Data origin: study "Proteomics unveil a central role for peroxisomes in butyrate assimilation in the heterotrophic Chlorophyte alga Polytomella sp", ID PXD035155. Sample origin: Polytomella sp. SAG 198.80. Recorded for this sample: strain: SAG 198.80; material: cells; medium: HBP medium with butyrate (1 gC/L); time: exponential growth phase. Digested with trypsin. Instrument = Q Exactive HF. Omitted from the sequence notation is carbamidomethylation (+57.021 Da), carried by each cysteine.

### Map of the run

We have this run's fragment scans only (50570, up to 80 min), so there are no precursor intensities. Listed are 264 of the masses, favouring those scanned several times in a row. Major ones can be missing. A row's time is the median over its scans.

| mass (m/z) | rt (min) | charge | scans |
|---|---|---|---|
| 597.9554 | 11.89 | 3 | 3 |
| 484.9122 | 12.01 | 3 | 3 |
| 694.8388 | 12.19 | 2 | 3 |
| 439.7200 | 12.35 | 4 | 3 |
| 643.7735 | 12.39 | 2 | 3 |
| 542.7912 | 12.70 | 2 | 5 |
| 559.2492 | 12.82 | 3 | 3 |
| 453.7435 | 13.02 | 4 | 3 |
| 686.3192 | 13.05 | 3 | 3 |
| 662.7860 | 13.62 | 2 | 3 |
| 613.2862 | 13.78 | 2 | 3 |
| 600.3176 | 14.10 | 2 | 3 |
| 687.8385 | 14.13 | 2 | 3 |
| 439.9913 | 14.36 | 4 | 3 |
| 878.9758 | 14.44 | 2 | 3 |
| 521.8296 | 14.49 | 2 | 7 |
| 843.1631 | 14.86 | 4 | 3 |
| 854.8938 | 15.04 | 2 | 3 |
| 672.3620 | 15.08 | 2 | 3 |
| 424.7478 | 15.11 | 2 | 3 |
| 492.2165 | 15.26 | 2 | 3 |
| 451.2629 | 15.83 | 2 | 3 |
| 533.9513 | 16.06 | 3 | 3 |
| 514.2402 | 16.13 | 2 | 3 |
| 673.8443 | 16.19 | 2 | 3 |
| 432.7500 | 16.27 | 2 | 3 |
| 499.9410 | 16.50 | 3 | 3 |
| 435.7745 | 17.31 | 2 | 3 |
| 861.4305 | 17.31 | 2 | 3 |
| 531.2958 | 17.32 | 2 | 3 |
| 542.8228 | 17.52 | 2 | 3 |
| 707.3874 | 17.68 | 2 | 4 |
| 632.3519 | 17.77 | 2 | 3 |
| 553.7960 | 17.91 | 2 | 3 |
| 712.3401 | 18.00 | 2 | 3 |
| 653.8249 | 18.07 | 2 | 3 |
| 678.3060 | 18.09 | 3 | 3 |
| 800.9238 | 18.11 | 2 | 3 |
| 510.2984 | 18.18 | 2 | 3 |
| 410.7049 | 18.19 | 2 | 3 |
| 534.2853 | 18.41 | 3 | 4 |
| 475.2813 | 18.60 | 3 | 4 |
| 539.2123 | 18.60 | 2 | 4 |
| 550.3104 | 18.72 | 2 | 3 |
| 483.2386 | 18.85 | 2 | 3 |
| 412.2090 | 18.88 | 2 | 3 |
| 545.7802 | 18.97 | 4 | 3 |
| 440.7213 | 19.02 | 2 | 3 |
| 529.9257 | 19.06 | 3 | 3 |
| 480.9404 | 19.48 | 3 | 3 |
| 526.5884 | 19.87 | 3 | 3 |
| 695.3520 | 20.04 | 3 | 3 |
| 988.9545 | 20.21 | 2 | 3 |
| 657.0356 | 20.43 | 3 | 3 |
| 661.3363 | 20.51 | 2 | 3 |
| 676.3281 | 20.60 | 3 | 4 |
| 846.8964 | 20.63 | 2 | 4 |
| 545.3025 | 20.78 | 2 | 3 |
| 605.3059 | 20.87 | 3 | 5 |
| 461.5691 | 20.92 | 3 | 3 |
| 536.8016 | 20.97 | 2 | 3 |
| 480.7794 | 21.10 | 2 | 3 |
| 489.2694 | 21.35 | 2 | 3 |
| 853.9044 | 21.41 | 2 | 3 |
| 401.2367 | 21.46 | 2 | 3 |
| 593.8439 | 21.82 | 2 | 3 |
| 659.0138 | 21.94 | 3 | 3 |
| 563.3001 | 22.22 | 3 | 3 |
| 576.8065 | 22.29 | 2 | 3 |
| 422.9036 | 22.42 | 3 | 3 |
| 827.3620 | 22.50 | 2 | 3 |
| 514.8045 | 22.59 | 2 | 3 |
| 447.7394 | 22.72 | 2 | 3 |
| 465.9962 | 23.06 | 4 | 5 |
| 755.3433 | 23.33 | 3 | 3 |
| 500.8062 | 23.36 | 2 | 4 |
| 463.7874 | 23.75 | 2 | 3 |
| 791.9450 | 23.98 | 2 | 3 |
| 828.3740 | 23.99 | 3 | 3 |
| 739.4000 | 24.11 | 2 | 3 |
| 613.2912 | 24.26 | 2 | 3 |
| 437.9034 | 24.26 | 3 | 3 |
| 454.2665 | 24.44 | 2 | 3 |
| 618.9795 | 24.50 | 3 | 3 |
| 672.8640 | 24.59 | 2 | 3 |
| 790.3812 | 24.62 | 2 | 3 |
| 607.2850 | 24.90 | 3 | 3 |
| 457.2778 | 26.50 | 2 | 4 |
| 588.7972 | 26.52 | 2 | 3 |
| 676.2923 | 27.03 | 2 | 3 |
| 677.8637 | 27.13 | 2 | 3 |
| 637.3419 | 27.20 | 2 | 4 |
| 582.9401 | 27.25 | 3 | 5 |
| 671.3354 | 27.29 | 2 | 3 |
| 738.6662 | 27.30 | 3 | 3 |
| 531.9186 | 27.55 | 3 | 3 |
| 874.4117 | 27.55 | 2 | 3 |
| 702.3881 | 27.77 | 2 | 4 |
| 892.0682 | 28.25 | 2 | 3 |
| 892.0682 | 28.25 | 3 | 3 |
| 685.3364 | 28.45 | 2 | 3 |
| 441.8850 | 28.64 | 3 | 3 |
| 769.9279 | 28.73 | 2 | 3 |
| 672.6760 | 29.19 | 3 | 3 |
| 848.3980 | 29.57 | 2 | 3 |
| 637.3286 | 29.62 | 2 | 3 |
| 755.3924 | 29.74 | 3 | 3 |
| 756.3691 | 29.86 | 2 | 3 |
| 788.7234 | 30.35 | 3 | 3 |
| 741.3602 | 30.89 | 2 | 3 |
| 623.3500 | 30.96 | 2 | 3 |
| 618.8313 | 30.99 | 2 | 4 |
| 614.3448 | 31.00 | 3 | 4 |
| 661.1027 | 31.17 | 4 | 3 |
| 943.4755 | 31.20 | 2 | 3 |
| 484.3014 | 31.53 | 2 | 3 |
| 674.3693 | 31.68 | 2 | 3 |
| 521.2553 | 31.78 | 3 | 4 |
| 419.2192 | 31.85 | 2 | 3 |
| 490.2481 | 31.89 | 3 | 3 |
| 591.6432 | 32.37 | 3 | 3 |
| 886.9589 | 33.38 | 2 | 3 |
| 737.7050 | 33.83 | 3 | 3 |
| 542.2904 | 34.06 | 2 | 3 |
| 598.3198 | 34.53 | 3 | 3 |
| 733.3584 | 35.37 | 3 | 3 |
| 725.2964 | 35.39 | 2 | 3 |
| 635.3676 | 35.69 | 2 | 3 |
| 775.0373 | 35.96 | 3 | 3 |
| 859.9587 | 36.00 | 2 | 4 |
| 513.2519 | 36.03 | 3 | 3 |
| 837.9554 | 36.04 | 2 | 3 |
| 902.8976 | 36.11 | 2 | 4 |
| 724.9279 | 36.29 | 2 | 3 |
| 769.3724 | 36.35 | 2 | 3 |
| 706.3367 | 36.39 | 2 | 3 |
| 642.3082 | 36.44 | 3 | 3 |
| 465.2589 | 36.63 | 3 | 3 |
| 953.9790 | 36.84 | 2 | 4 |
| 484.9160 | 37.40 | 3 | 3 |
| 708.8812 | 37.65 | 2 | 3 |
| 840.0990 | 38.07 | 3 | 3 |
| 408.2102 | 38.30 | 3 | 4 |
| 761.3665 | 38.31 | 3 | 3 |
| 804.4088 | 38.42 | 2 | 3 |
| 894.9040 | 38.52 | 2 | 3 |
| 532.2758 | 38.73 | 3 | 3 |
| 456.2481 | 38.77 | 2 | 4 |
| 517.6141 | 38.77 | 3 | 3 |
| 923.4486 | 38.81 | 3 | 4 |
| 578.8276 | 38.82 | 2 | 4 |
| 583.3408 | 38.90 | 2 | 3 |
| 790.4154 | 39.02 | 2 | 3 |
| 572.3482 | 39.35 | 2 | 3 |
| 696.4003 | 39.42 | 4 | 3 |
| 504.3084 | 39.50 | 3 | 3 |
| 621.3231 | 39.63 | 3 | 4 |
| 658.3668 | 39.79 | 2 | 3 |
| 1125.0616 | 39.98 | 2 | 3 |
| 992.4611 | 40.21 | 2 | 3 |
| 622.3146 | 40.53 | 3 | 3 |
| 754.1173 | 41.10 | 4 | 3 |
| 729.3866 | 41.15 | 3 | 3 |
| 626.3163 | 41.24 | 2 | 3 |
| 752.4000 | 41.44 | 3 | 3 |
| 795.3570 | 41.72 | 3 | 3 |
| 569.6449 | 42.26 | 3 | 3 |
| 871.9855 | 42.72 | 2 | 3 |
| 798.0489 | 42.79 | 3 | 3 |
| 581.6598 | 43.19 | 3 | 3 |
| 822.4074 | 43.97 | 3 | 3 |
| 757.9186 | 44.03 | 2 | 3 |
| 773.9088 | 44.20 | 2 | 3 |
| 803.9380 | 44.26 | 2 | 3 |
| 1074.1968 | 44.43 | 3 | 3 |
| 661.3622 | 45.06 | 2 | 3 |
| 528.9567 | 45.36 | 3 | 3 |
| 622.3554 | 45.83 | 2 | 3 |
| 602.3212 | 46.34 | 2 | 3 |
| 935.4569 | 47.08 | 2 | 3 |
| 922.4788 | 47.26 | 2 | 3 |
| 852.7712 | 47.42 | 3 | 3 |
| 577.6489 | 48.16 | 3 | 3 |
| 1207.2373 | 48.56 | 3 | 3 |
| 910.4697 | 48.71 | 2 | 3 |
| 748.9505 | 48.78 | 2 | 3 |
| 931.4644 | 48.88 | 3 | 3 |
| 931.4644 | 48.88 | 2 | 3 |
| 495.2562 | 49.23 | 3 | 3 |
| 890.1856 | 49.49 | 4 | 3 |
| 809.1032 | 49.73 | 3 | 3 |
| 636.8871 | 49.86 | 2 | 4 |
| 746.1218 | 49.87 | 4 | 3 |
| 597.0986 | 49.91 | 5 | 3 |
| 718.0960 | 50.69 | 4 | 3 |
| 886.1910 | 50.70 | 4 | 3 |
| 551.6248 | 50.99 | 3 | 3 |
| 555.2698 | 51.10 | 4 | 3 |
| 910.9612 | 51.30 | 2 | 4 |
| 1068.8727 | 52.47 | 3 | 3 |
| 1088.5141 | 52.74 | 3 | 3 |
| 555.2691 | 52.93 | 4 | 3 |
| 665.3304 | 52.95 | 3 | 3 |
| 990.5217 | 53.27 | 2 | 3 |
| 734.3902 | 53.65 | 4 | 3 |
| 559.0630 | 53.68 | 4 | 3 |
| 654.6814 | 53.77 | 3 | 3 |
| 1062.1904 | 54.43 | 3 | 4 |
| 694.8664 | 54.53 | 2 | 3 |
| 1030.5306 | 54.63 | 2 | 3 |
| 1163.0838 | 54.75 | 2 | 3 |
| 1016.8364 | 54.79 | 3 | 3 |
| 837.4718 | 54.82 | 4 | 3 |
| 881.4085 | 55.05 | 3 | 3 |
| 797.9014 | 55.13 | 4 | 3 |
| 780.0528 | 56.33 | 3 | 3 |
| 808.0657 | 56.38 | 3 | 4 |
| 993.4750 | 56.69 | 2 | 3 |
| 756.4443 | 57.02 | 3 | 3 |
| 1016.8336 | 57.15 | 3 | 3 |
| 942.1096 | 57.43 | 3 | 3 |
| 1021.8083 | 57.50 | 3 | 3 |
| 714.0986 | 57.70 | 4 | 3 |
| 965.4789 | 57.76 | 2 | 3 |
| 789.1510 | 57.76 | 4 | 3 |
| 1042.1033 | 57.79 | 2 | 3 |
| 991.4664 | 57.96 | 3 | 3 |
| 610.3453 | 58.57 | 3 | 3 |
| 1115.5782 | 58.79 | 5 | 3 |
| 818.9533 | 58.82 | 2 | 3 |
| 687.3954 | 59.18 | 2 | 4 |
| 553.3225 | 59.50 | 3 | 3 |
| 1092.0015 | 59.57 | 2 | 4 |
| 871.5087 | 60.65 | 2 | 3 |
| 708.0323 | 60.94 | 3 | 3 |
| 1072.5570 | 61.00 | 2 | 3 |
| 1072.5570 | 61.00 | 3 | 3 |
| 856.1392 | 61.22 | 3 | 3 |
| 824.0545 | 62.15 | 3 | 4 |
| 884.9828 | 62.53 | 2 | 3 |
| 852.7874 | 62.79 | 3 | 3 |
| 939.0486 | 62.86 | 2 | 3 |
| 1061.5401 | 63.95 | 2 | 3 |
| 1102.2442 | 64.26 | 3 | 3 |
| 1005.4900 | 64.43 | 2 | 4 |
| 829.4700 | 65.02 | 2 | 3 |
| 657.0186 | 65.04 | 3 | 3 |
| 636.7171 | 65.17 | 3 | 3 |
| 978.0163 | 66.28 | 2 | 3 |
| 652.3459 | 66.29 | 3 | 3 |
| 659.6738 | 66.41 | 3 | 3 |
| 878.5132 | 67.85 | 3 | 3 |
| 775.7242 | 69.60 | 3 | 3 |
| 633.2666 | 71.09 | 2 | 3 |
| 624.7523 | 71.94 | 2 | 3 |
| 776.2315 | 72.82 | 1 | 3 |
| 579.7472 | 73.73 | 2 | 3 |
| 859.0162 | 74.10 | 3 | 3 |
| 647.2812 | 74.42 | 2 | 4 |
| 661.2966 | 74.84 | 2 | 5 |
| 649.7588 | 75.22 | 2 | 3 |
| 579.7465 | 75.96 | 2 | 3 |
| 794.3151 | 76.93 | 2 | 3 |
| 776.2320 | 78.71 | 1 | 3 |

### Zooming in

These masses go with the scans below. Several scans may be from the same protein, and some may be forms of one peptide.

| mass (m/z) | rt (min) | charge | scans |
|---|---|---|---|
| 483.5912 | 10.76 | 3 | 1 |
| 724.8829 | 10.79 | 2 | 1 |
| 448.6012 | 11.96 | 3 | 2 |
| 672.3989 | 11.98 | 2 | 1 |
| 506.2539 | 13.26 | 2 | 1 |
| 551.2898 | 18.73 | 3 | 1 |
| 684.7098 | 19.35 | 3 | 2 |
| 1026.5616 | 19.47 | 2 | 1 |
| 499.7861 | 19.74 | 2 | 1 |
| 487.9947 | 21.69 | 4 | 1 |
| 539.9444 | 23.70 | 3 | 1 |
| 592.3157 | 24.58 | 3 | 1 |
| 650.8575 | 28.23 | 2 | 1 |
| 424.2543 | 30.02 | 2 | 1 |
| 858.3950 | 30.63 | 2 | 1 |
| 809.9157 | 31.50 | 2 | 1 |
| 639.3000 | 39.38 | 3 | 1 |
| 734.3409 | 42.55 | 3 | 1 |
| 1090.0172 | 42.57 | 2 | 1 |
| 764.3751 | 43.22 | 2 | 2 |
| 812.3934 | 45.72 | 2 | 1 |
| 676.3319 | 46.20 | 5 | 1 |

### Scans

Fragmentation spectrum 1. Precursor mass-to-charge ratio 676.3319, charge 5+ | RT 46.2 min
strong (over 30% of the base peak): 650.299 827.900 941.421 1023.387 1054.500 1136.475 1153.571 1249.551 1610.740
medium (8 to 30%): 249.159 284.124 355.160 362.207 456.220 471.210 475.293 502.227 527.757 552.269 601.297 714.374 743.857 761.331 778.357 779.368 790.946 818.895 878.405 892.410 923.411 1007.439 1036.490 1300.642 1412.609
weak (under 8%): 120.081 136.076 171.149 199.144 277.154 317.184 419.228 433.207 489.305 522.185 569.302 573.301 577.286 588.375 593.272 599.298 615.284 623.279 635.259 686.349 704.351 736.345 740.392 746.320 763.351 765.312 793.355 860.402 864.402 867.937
Candidates, best first:
1) VVYLLGSDDFKDEEIPADAFVIYQGHHGDK - 0.99
From: 4Fe-4S Mo/W bis-MGD-type domain-containing protein (PPAR00522_LOCUS2517, A0A7S0YAQ0, Polytomella parva)
Interpreted peaks: 456.220 -> y4 | 593.272 -> y5 | 650.299 -> y6 | 778.357 -> y7 | 941.421 -> y8 | 471.210 -> y8 2+ | 1054.500 -> y9 | 527.757 -> y9 2+ | 1153.571 -> y10 | 577.286 -> y10 2+ | 1300.642 -> y11 | 686.349 -> y12 2+ | 743.857 -> y13 2+ | 779.368 -> y14 2+ | 827.900 -> y15 2+ | 552.269 -> y15 3+ | 199.144 -> b2 | 362.207 -> b3 | 475.293 -> b4 | 588.375 -> b5 | 1610.740 -> b14 | 761.331 -> y7-NH3 | 923.411 -> y8-H2O | 1036.490 -> y9-H2O | 818.895 -> y15-H2O 2+ | 171.149 -> a2 | 249.159 -> internal YL-CO | 277.154 -> internal YL | 284.124 -> internal PAD | 355.160 -> internal PADA | 433.207 -> internal DAFV | 489.305 -> internal VYLL | 502.227 -> internal PADAF | 601.297 -> internal PADAFV | 120.081 -> immonium F | 136.076 -> immonium Y

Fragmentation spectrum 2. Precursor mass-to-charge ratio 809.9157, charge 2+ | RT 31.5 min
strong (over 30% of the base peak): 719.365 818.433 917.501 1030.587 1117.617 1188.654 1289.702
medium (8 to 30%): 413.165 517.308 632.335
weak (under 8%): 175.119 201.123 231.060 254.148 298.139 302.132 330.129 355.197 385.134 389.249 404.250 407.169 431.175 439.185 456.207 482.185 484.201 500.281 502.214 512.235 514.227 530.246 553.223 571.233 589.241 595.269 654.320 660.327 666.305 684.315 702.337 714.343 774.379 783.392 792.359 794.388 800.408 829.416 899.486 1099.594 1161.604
Candidates, best first:
1) DDVTASLVVSDQTLR - 0.99
From: Uncharacterized protein (PPAR00522_LOCUS17673, A0A7S0VB51, Polytomella parva)
Interpreted peaks: 175.119 -> y1 | 389.249 -> y3 | 517.308 -> y4 | 632.335 -> y5 | 719.365 -> y6 | 818.433 -> y7 | 917.501 -> y8 | 1030.587 -> y9 | 1117.617 -> y10 | 1188.654 -> y11 | 1289.702 -> y12 | 231.060 -> b2 | 330.129 -> b3 | 431.175 -> b4 | 502.214 -> b5 | 589.241 -> b6 | 500.281 -> y4-NH3 | 899.486 -> y8-H2O | 413.165 -> b4-H2O | 484.201 -> b5-H2O | 571.233 -> b6-H2O | 684.315 -> b7-H2O | 783.392 -> b8-H2O | 302.132 -> a3 | 201.123 -> internal VT

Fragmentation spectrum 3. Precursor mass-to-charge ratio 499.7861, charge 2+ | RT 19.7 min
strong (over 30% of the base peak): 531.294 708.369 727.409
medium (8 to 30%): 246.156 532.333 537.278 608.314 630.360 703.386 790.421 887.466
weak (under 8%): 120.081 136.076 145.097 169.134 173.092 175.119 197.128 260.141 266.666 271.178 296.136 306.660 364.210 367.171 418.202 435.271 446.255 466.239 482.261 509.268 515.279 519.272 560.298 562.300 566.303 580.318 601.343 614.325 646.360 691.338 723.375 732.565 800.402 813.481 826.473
Candidates, best first:
1) TAVPVLGDAR - 0.99
From: 4Fe-4S Mo/W bis-MGD-type domain-containing protein (PPAR00522_LOCUS2517, A0A7S0YAQ0, Polytomella parva)
Interpreted peaks: 175.119 -> y1 | 246.156 -> y2 | 418.202 -> y4 | 531.294 -> y5 | 630.360 -> y6 | 727.409 -> y7 | 364.210 -> y7 2+ | 826.473 -> y8 | 173.092 -> b2 | 145.097 -> a2 | 169.134 -> internal VP-CO | 197.128 -> internal VP | 482.261 -> internal PVLGD

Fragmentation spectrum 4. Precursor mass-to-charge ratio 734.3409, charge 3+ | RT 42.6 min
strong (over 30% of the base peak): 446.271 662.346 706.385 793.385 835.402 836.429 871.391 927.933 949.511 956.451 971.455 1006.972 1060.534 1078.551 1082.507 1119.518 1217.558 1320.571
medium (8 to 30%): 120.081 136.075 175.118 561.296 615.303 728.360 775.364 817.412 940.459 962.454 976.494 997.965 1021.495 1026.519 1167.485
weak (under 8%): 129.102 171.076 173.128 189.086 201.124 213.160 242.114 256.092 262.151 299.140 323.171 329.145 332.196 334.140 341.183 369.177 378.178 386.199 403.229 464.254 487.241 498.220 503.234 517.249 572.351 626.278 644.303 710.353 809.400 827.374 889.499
Candidates, best first: no confident match

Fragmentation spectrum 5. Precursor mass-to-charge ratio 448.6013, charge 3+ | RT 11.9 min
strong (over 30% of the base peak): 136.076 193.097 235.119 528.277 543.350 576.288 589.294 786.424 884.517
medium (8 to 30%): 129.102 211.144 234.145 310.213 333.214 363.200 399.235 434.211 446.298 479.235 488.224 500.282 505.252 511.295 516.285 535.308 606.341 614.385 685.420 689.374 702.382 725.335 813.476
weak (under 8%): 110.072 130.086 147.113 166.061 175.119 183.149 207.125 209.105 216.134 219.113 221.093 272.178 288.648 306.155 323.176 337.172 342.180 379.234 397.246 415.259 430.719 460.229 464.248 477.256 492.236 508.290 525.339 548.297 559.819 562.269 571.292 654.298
Candidates, best first:
1) NPVKVTVATTVSK - 0.90
From: Uncharacterized protein (PPAR00522_LOCUS17673, A0A7S0VB51, Polytomella parva)
Interpreted peaks: 147.113 -> y1 | 234.145 -> y2 | 333.214 -> y3 | 535.308 -> y5 | 606.341 -> y6 | 129.102 -> y1-H2O | 130.086 -> y1-NH3 | 216.134 -> y2-H2O

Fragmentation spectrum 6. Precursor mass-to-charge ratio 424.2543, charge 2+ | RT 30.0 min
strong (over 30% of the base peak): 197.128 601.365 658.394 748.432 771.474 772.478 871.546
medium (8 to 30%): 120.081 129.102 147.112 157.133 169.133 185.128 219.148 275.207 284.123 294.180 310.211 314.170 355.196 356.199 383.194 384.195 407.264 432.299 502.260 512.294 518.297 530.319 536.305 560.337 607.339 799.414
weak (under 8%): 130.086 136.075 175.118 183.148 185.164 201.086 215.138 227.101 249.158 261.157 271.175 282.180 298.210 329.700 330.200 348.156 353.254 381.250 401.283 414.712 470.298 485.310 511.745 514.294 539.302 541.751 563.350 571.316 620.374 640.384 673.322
Candidates, best first:
1) VFAELLR - 0.90
From: Thiaminase-2/PQQC domain-containing protein (PPAR00522_LOCUS19421, A0A7S0VK50, Polytomella parva)
Interpreted peaks: 175.118 -> y1 | 401.283 -> y3 | 601.365 -> y5 | 748.432 -> y6 | 271.175 -> y2-NH3 | 219.148 -> a2 | 314.170 -> internal AEL | 348.156 -> internal FAE | 120.081 -> immonium F

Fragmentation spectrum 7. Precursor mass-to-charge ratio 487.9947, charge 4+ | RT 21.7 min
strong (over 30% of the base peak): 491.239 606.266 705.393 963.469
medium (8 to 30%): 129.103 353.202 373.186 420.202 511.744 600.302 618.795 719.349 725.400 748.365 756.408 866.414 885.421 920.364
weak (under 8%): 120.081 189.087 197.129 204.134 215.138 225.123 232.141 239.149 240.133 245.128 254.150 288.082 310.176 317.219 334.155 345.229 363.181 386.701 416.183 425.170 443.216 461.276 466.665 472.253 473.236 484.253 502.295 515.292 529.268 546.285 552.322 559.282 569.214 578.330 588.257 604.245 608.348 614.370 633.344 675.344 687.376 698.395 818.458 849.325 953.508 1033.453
Candidates, best first:
1) AKDGDLLDVHHDMNALGK - 0.99
From: Tryptophan synthase beta chain-like PALP domain-containing protein (PPAR00522_LOCUS4657, A0A7S0UPV5, Polytomella parva)
Interpreted peaks: 204.134 -> y2 | 317.219 -> y3 | 502.295 -> y5 | 633.344 -> y6 | 748.365 -> y7 | 885.421 -> y8 | 443.216 -> y8 2+ | 511.744 -> y9 2+ | 618.795 -> y11 2+ | 675.344 -> y12 2+ | 600.302 -> b6 | 129.103 -> y1-H2O | 866.414 -> y16-H2O 2+
Probable co-eluting peptide: EIQKPFLDAGMGR/3 at m/z 487.92, with 232.141 -> y2 | 363.181 -> y3 | 420.202 -> y4 | 491.239 -> y5 | 606.266 -> y6 | 719.349 -> y7 | 963.469 -> y9

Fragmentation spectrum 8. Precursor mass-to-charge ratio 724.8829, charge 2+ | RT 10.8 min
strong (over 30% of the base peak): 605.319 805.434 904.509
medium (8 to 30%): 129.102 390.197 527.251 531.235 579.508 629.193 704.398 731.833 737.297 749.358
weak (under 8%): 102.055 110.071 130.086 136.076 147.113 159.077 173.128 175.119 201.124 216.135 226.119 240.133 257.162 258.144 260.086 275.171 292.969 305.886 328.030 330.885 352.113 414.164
Candidates, best first:
1) ISGDATVTVSKDQK - 0.99
From: Uncharacterized protein (PPAR00522_LOCUS17673, A0A7S0VB51, Polytomella parva)
Interpreted peaks: 147.113 -> y1 | 275.171 -> y2 | 390.197 -> y3 | 605.319 -> y5 | 704.398 -> y6 | 805.434 -> y7 | 904.509 -> y8 | 201.124 -> b2 | 258.144 -> b3 | 129.102 -> y1-H2O | 130.086 -> y1-NH3 | 257.162 -> y2-H2O | 240.133 -> b3-H2O | 527.251 -> b6-H2O | 173.128 -> a2 | 216.135 -> internal SK | 260.086 -> internal SGD

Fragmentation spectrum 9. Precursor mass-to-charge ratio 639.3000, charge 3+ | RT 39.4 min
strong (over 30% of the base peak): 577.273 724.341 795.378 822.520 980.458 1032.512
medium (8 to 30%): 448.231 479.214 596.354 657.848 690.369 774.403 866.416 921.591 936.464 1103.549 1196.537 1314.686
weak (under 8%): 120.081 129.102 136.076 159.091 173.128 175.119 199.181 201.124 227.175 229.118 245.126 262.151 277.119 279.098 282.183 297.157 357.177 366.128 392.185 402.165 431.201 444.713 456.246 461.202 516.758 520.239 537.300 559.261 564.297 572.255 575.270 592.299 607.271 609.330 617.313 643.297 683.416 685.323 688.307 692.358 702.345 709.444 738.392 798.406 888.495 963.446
Candidates, best first:
1) LSYDLQSENAAFEWSR - 0.99
From: Uncharacterized protein (PPAR00522_LOCUS17673, A0A7S0VB51, Polytomella parva)
Interpreted peaks: 175.119 -> y1 | 262.151 -> y2 | 448.231 -> y3 | 577.273 -> y4 | 724.341 -> y5 | 795.378 -> y6 | 866.416 -> y7 | 980.458 -> y8 | 1196.537 -> y10 | 201.124 -> b2 | 479.214 -> b4 | 592.299 -> b5 | 245.126 -> y2-NH3 | 431.201 -> y3-NH3 | 559.261 -> y4-H2O | 461.202 -> b4-H2O | 702.345 -> b6-H2O | 173.128 -> a2 | 229.118 -> internal DL | 277.119 -> internal FE | 279.098 -> internal YD | 357.177 -> internal DLQ | 366.128 -> internal SYD | 392.185 -> internal YDL | 402.165 -> internal SENA | 520.239 -> internal YDLQ | 120.081 -> immonium F | 136.076 -> immonium Y | 159.091 -> immonium W

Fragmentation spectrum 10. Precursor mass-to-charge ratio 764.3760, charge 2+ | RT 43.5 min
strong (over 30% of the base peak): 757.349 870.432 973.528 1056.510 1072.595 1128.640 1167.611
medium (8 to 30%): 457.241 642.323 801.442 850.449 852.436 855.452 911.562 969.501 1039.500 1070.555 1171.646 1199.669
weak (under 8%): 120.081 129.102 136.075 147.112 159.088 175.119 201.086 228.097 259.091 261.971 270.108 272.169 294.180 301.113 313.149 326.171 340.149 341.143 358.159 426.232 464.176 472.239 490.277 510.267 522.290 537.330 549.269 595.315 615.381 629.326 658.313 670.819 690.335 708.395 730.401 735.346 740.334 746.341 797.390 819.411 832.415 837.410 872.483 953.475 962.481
Candidates, best first:
1) AESALWLN(deam)GQYFK - 0.99
From: 4Fe-4S Mo/W bis-MGD-type domain-containing protein (PPAR00522_LOCUS2517, A0A7S0YAQ0, Polytomella parva)
Interpreted peaks: 147.112 -> y1 | 294.180 -> y2 | 457.241 -> y3 | 642.323 -> y5 | 757.349 -> y6 | 870.432 -> y7 | 1056.510 -> y8 | 201.086 -> b2 | 472.239 -> b5 | 658.313 -> b6 | 129.102 -> y1-H2O | 270.108 -> b3-H2O | 341.143 -> b4-H2O | 301.113 -> internal N(deam)GQ | 464.176 -> internal N(deam)GQY | 120.081 -> immonium F | 136.075 -> immonium Y

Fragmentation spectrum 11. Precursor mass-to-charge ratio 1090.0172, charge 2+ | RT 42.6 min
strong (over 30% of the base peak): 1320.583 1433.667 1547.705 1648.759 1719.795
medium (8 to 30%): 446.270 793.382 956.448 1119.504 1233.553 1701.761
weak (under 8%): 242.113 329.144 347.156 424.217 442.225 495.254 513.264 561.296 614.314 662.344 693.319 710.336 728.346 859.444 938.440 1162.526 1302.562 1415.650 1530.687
Candidates, best first:
1) STASLATNISNYYMTDAISR - 0.99
From: 4Fe-4S Mo/W bis-MGD-type domain-containing protein (PPAR00522_LOCUS2517, A0A7S0YAQ0, Polytomella parva)
Interpreted peaks: 446.270 -> y4 | 561.296 -> y5 | 662.344 -> y6 | 793.382 -> y7 | 956.448 -> y8 | 1119.504 -> y9 | 1233.553 -> y10 | 1320.583 -> y11 | 1433.667 -> y12 | 1547.705 -> y13 | 1648.759 -> y14 | 1719.795 -> y15 | 347.156 -> b4 | 859.444 -> b9 | 938.440 -> y8-H2O | 1302.562 -> y11-H2O | 1415.650 -> y12-H2O | 1530.687 -> y13-NH3 | 242.113 -> b3-H2O | 329.144 -> b4-H2O | 442.225 -> b5-H2O | 513.264 -> b6-H2O | 614.314 -> b7-H2O

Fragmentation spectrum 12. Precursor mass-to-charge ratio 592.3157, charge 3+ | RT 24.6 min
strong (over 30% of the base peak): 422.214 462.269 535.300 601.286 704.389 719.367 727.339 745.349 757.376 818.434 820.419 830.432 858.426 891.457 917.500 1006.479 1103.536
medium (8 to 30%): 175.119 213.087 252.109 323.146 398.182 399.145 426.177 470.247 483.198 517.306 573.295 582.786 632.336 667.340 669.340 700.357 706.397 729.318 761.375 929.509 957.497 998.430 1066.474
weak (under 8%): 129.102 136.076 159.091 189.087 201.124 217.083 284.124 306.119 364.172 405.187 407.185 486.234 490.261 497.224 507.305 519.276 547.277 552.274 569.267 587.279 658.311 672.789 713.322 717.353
Relative to scan 2, this peptide measures about 156.11 Da heavier. Shared peaks include that scan's y1, y4, y5, y6, y7 and y8. Shifted by that mass: scan 2's b3 to 486.234 (b4 here), b4 to 587.279 (b5 here), b5 to 658.311 (b6 here), b6 to 745.349 (b7 here).
Candidates, best first:
1) RDDVTASLVVSDQTLR - 0.99
From: Uncharacterized protein (PPAR00522_LOCUS17673, A0A7S0VB51, Polytomella parva)
Interpreted peaks: 175.119 -> y1 | 517.306 -> y4 | 632.336 -> y5 | 719.367 -> y6 | 818.434 -> y7 | 917.500 -> y8 | 486.234 -> b4 | 587.279 -> b5 | 658.311 -> b6 | 745.349 -> b7 | 858.426 -> b8 | 957.497 -> b9 | 569.267 -> b5-H2O | 727.339 -> b7-H2O | 364.172 -> b7-H2O 2+ | 470.247 -> b9-H2O 2+ | 717.353 -> a7 | 830.432 -> a8 | 929.509 -> a9

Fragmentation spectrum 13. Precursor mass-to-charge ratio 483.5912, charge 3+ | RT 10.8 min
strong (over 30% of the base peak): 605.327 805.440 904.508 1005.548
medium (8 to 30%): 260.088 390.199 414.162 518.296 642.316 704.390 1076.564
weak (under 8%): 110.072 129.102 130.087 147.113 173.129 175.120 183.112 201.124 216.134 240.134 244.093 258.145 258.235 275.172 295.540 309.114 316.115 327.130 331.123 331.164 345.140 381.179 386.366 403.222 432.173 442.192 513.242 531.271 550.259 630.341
The same neutral mass as scan 8, in a different charge state and at about the same time. The peaks in common include scan 8's b3, y1, y2, y3, y5, y6, y7 and y8.
Candidates, best first:
1) ISGDATVTVSKDQK - 0.99
From: Uncharacterized protein (PPAR00522_LOCUS17673, A0A7S0VB51, Polytomella parva)
Interpreted peaks: 147.113 -> y1 | 275.172 -> y2 | 390.199 -> y3 | 518.296 -> y4 | 605.327 -> y5 | 704.390 -> y6 | 805.440 -> y7 | 403.222 -> y7 2+ | 904.508 -> y8 | 1005.548 -> y9 | 201.124 -> b2 | 258.145 -> b3 | 129.102 -> y1-H2O | 130.087 -> y1-NH3 | 183.112 -> b2-H2O | 240.134 -> b3-H2O | 173.129 -> a2 | 216.134 -> internal SK | 244.093 -> internal DQ | 260.088 -> internal SGD | 331.123 -> internal SGDA | 331.164 -> internal SKD | 345.140 -> internal GDAT

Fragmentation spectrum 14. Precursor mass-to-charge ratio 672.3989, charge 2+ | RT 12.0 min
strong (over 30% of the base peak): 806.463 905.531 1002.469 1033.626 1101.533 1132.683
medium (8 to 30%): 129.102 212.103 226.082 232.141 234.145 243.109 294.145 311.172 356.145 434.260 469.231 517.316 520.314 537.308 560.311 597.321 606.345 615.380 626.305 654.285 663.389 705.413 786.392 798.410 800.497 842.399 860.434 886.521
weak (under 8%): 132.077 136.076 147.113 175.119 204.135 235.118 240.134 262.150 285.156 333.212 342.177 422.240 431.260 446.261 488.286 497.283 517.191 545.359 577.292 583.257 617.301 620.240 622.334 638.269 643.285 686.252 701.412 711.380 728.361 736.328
Same neutral mass as scan 5, at another charge and at about the same time. Shared peaks include that scan's y1, y2, y3 and y6.
Candidates, best first:
1) NPVKVTVATTVSK - 0.99
From: Uncharacterized protein (PPAR00522_LOCUS17673, A0A7S0VB51, Polytomella parva)
Interpreted peaks: 147.113 -> y1 | 234.145 -> y2 | 333.212 -> y3 | 434.260 -> y4 | 606.345 -> y6 | 705.413 -> y7 | 806.463 -> y8 | 905.531 -> y9 | 1033.626 -> y10 | 517.316 -> y10 2+ | 615.380 -> y12 2+ | 212.103 -> b2 | 311.172 -> b3 | 129.102 -> y1-H2O | 294.145 -> b3-NH3 | 422.240 -> b4-NH3 | 663.389 -> parent-H2O 2+

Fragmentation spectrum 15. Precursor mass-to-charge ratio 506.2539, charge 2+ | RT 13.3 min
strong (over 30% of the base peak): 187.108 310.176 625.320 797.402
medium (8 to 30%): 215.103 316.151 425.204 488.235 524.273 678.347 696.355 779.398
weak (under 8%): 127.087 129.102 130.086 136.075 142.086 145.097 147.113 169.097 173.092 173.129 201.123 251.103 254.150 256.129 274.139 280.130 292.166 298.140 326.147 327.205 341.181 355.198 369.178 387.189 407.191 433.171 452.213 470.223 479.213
Candidates, best first:
1) DVTATVDYK - 0.99
From: Uncharacterized protein (PPAR00522_LOCUS17673, A0A7S0VB51, Polytomella parva)
Interpreted peaks: 147.113 -> y1 | 310.176 -> y2 | 425.204 -> y3 | 524.273 -> y4 | 625.320 -> y5 | 696.355 -> y6 | 797.402 -> y7 | 215.103 -> b2 | 316.151 -> b3 | 387.189 -> b4 | 488.235 -> b5 | 129.102 -> y1-H2O | 130.086 -> y1-NH3 | 292.166 -> y2-H2O | 407.191 -> y3-H2O | 678.347 -> y6-H2O | 779.398 -> y7-H2O | 298.140 -> b3-H2O | 369.178 -> b4-H2O | 470.223 -> b5-H2O | 187.108 -> a2 | 145.097 -> internal TA-CO | 173.092 -> internal TA | 173.129 -> internal VT-CO | 201.123 -> internal VT | 256.129 -> internal TAT-H2O | 274.139 -> internal TAT | 479.213 -> internal TVDY | 136.075 -> immonium Y

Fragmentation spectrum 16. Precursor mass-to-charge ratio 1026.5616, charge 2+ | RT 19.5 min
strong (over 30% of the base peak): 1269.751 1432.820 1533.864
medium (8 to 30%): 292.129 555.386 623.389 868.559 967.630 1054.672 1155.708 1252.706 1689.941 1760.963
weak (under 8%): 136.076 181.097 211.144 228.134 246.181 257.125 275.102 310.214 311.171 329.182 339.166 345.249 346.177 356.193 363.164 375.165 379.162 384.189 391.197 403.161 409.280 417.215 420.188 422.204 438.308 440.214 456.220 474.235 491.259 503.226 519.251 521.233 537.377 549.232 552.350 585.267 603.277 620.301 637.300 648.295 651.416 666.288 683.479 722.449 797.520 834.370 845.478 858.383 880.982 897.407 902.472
Candidates, best first:
1) YQAGVTYNTSVANKPLVVK - 0.99
From: Uncharacterized protein (PPAR00522_LOCUS17673, A0A7S0VB51, Polytomella parva)
Interpreted peaks: 246.181 -> y2 | 345.249 -> y3 | 555.386 -> y5 | 683.479 -> y6 | 797.520 -> y7 | 868.559 -> y8 | 967.630 -> y9 | 1054.672 -> y10 | 1155.708 -> y11 | 1269.751 -> y12 | 1432.820 -> y13 | 1533.864 -> y14 | 1689.941 -> y16 | 845.478 -> y16 2+ | 1760.963 -> y17 | 292.129 -> b2 | 363.164 -> b3 | 420.188 -> b4 | 519.251 -> b5 | 620.301 -> b6 | 897.407 -> b8 | 1252.706 -> y12-NH3 | 275.102 -> b2-NH3 | 403.161 -> b4-NH3 | 603.277 -> b6-NH3 | 491.259 -> a5 | 211.144 -> internal PL | 228.134 -> internal AGV | 257.125 -> internal QAG | 310.214 -> internal PLV | 329.182 -> internal AGVT | 356.193 -> internal QAGV | 379.162 -> internal TYN | 409.280 -> internal PLVV | 438.308 -> internal KPLV | 136.076 -> immonium Y

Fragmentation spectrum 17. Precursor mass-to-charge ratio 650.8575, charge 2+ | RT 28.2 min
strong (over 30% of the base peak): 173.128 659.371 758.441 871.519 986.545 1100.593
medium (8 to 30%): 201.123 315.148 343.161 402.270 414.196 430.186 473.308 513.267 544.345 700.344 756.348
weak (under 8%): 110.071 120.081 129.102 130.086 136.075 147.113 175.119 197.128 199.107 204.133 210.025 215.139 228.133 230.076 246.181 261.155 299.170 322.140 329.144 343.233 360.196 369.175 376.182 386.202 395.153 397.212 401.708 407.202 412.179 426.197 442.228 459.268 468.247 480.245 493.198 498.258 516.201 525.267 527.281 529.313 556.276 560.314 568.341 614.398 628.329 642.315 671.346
Candidates, best first:
1) TVNDLVDAAGVVK - 0.99
From: 4Fe-4S Mo/W bis-MGD-type domain-containing protein (PPAR00522_LOCUS2517, A0A7S0YAQ0, Polytomella parva)
Interpreted peaks: 147.113 -> y1 | 246.181 -> y2 | 402.270 -> y4 | 473.308 -> y5 | 544.345 -> y6 | 659.371 -> y7 | 758.441 -> y8 | 871.519 -> y9 | 986.545 -> y10 | 1100.593 -> y11 | 201.123 -> b2 | 129.102 -> y1-H2O | 130.086 -> y1-NH3 | 412.179 -> b4-H2O | 525.267 -> b5-H2O | 173.128 -> a2 | 228.133 -> internal AGV | 230.076 -> internal ND | 299.170 -> internal AAGV | 329.144 -> internal VND | 343.161 -> internal NDL | 442.228 -> internal VNDL

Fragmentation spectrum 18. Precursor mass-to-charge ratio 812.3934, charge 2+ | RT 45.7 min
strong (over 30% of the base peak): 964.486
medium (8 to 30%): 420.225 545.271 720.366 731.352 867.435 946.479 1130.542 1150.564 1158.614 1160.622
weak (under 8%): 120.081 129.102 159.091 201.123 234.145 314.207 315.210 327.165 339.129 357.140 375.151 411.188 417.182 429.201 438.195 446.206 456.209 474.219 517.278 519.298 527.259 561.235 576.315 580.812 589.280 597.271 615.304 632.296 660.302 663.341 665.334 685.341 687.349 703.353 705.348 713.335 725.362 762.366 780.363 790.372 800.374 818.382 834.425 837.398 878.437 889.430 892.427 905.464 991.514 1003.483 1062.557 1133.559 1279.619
Candidates, best first:
1) VGSTEWPFGSGVWSK - 0.99
From: Tryptophan synthase beta chain-like PALP domain-containing protein (PPAR00522_LOCUS4657, A0A7S0UPV5, Polytomella parva)
Interpreted peaks: 234.145 -> y2 | 420.225 -> y3 | 519.298 -> y4 | 576.315 -> y5 | 663.341 -> y6 | 720.366 -> y7 | 867.435 -> y8 | 964.486 -> y9 | 1150.564 -> y10 | 1279.619 -> y11 | 474.219 -> b5 | 660.302 -> b6 | 703.353 -> y7-NH3 | 946.479 -> y9-H2O | 1133.559 -> y10-NH3 | 327.165 -> b4-H2O | 456.209 -> b5-H2O | 129.102 -> a2 | 375.151 -> internal GSTE | 446.206 -> internal PFGSG | 545.271 -> internal PFGSGV | 120.081 -> immonium F | 159.091 -> immonium W

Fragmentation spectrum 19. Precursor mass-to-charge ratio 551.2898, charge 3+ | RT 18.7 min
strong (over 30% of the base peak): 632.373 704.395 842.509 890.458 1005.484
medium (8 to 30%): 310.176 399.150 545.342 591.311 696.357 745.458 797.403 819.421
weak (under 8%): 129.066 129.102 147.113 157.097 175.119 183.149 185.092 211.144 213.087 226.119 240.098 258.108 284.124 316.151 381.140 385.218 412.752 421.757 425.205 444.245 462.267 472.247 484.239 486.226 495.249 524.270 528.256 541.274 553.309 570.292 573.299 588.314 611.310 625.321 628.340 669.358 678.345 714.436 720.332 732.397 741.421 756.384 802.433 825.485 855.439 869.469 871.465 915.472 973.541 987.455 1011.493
Against scan 15, the neutral mass is about 640.35 Da heavier. Recurring here: that scan's y1, y2, y3, y4, y5, y6 and y7.
Candidates, best first:
1) SPQSLKDVTATVDYK - 0.90
From: Uncharacterized protein (PPAR00522_LOCUS17673, A0A7S0VB51, Polytomella parva)
Interpreted peaks: 147.113 -> y1 | 310.176 -> y2 | 425.205 -> y3 | 524.270 -> y4 | 625.321 -> y5 | 696.357 -> y6 | 797.403 -> y7 | 1011.493 -> y9 | 570.292 -> y10 2+ | 185.092 -> b2 | 756.384 -> b7 | 129.102 -> y1-H2O | 678.345 -> y6-H2O | 495.249 -> b5-H2O | 157.097 -> a2
Probable co-eluting peptide: EQPLSGTVLR/2 at m/z 550.31, with 175.119 -> y1 | 258.108 -> b2 | 545.342 -> y5 | 632.373 -> y6 | 745.458 -> y7 | 842.509 -> y8

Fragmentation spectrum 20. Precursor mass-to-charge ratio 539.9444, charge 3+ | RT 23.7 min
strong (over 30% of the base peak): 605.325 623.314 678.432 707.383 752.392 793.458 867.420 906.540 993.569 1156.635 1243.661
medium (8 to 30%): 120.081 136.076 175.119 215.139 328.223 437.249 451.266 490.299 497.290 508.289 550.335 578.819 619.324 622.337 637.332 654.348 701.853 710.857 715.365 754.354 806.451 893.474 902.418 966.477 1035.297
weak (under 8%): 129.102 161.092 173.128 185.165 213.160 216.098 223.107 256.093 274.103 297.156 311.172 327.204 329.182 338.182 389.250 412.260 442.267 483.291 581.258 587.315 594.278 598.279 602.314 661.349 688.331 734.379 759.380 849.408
Candidates, best first:
1) TSGESYSLDKVIYR - 0.99
From: Tryptophan synthase beta chain-like PALP domain-containing protein (PPAR00522_LOCUS4657, A0A7S0UPV5, Polytomella parva)
Interpreted peaks: 175.119 -> y1 | 338.182 -> y2 | 451.266 -> y3 | 550.335 -> y4 | 678.432 -> y5 | 793.458 -> y6 | 906.540 -> y7 | 993.569 -> y8 | 497.290 -> y8 2+ | 1156.635 -> y9 | 578.819 -> y9 2+ | 1243.661 -> y10 | 622.337 -> y10 2+ | 715.365 -> y12 2+ | 161.092 -> a2 | 185.165 -> internal VI-CO | 213.160 -> internal VI | 256.093 -> internal SGE-H2O | 274.103 -> internal SGE | 136.076 -> immonium Y
Probable co-eluting peptide: KSPVAGNVDFDTLTR/3 at m/z 540.62, with 389.250 -> y3 | 483.291 -> b5 | 490.299 -> y4 | 605.325 -> y5 | 752.392 -> y6 | 867.420 -> y7

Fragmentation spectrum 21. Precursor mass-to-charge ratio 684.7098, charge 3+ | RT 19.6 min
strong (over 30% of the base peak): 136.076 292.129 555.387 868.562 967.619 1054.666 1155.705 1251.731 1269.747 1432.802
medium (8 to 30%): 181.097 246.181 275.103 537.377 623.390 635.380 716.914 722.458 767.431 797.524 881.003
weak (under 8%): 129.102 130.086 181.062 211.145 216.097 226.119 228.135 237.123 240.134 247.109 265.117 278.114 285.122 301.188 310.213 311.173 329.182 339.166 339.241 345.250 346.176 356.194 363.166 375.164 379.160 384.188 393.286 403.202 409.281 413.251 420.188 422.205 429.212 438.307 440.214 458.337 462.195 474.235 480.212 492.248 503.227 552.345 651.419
Same neutral mass as scan 16, in a different charge state and at about the same time. The peaks in common include scan 16's y5, y7, y8, y9, y10, y11, y12 and y13.
Candidates, best first:
1) YQAGVTYNTSVANKPLVVK - 0.99
From: Uncharacterized protein (PPAR00522_LOCUS17673, A0A7S0VB51, Polytomella parva)
Interpreted peaks: 246.181 -> y2 | 345.250 -> y3 | 458.337 -> y4 | 555.387 -> y5 | 797.524 -> y7 | 868.562 -> y8 | 967.619 -> y9 | 1054.666 -> y10 | 1155.705 -> y11 | 1269.747 -> y12 | 635.380 -> y12 2+ | 1432.802 -> y13 | 716.914 -> y13 2+ | 767.431 -> y14 2+ | 881.003 -> y17 2+ | 292.129 -> b2 | 363.166 -> b3 | 420.188 -> b4 | 129.102 -> y1-H2O | 130.086 -> y1-NH3 | 1251.731 -> y12-H2O | 275.103 -> b2-NH3 | 211.145 -> internal PL | 216.097 -> internal NT | 228.135 -> internal AGV | 237.123 -> internal TY-CO | 247.109 -> internal TY-H2O | 265.117 -> internal TY | 278.114 -> internal YN | 310.213 -> internal PLV | 329.182 -> internal AGVT | 339.241 -> internal KPL | 356.194 -> internal QAGV | 379.160 -> internal TYN | 409.281 -> internal PLVV | 413.251 -> internal VANK | 438.307 -> internal KPLV | 480.212 -> internal TYNT | 136.076 -> immonium Y

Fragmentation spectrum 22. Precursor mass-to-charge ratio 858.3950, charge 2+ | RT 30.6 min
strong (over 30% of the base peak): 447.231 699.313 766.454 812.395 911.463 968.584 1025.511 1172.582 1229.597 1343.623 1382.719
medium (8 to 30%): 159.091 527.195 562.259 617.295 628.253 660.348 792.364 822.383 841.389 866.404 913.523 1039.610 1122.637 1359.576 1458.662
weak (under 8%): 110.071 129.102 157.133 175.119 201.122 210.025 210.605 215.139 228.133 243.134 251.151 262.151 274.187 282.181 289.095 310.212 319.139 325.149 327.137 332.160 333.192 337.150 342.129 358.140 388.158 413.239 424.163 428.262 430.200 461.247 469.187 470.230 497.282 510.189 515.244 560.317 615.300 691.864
Candidates, best first:
1) EGWNGFNVLHDNASR - 0.99
From: 4Fe-4S Mo/W bis-MGD-type domain-containing protein (PPAR00522_LOCUS2517, A0A7S0YAQ0, Polytomella parva)
Interpreted peaks: 175.119 -> y1 | 262.151 -> y2 | 333.192 -> y3 | 447.231 -> y4 | 562.259 -> y5 | 699.313 -> y6 | 812.395 -> y7 | 911.463 -> y8 | 1025.511 -> y9 | 1172.582 -> y10 | 1229.597 -> y11 | 615.300 -> y11 2+ | 1343.623 -> y12 | 430.200 -> y4-NH3 | 469.187 -> b4-H2O | 527.195 -> b5-NH3 | 251.151 -> internal LH | 319.139 -> internal NGF | 110.071 -> immonium H | 159.091 -> immonium W

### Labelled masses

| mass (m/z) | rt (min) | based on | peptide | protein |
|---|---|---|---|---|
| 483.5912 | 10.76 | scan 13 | ISGDATVTVSKDQK | Uncharacterized protein (A0A7S0VB51) |
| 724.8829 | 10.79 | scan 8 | ISGDATVTVSKDQK | Uncharacterized protein (A0A7S0VB51) |
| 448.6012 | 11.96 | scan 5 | NPVKVTVATTVSK | Uncharacterized protein (A0A7S0VB51) |
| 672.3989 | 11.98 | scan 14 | NPVKVTVATTVSK | Uncharacterized protein (A0A7S0VB51) |
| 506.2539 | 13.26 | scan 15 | DVTATVDYK | Uncharacterized protein (A0A7S0VB51) |
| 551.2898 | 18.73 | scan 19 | SPQSLKDVTATVDYK | Uncharacterized protein (A0A7S0VB51) |
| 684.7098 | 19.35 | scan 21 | YQAGVTYNTSVANKPLVVK | Uncharacterized protein (A0A7S0VB51) |
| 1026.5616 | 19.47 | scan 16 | YQAGVTYNTSVANKPLVVK | Uncharacterized protein (A0A7S0VB51) |
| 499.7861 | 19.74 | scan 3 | TAVPVLGDAR | 4Fe-4S Mo/W bis-MGD-type domain-containing protein (A0A7S0YAQ0) |
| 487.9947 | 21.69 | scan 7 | AKDGDLLDVHHDMNALGK | Tryptophan synthase beta chain-like PALP domain-containing protein (A0A7S0UPV5) |
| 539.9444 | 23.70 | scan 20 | TSGESYSLDKVIYR | Tryptophan synthase beta chain-like PALP domain-containing protein (A0A7S0UPV5) |
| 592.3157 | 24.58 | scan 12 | RDDVTASLVVSDQTLR | Uncharacterized protein (A0A7S0VB51) |
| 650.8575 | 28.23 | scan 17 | TVNDLVDAAGVVK | 4Fe-4S Mo/W bis-MGD-type domain-containing protein (A0A7S0YAQ0) |
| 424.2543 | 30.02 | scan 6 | VFAELLR | Thiaminase-2/PQQC domain-containing protein (A0A7S0VK50) |
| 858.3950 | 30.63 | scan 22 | EGWNGFNVLHDNASR | 4Fe-4S Mo/W bis-MGD-type domain-containing protein (A0A7S0YAQ0) |
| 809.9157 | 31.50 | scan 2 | DDVTASLVVSDQTLR | Uncharacterized protein (A0A7S0VB51) |
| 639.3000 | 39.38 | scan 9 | LSYDLQSENAAFEWSR | Uncharacterized protein (A0A7S0VB51) |
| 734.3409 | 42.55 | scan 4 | unknown | - |
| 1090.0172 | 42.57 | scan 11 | STASLATNISNYYMTDAISR | 4Fe-4S Mo/W bis-MGD-type domain-containing protein (A0A7S0YAQ0) |
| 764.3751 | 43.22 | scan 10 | AESALWLN(deam)GQYFK | 4Fe-4S Mo/W bis-MGD-type domain-containing protein (A0A7S0YAQ0) |
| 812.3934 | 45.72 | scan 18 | VGSTEWPFGSGVWSK | Tryptophan synthase beta chain-like PALP domain-containing protein (A0A7S0UPV5) |
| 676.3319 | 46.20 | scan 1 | VVYLLGSDDFKDEEIPADAFVIYQGHHGDK | 4Fe-4S Mo/W bis-MGD-type domain-containing protein (A0A7S0YAQ0) |

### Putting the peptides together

- Scans 1, 3, 10, 11, 17 and 22: 6 peptides of 4Fe-4S Mo/W bis-MGD-type domain-containing protein (PPAR00522_LOCUS2517, A0A7S0YAQ0, Polytomella parva). These scans cover residues 225-252, 275-304, 337-346, 388-400 and 412-431 of its 445 residues.
- Scans 2, 5, 8, 9, 12, 13, 14, 15, 16, 19 and 21: 8 peptides of Uncharacterized protein (PPAR00522_LOCUS17673, A0A7S0VB51, Polytomella parva). These scans cover residues 38-68, 88-106, 116-129 and 179-207 of its 226 residues.
- Scans 7, 18 and 20: 3 peptides of Tryptophan synthase beta chain-like PALP domain-containing protein (PPAR00522_LOCUS4657, A0A7S0UPV5, Polytomella parva). These scans cover residues 66-97 and 111-125 of its 274 residues.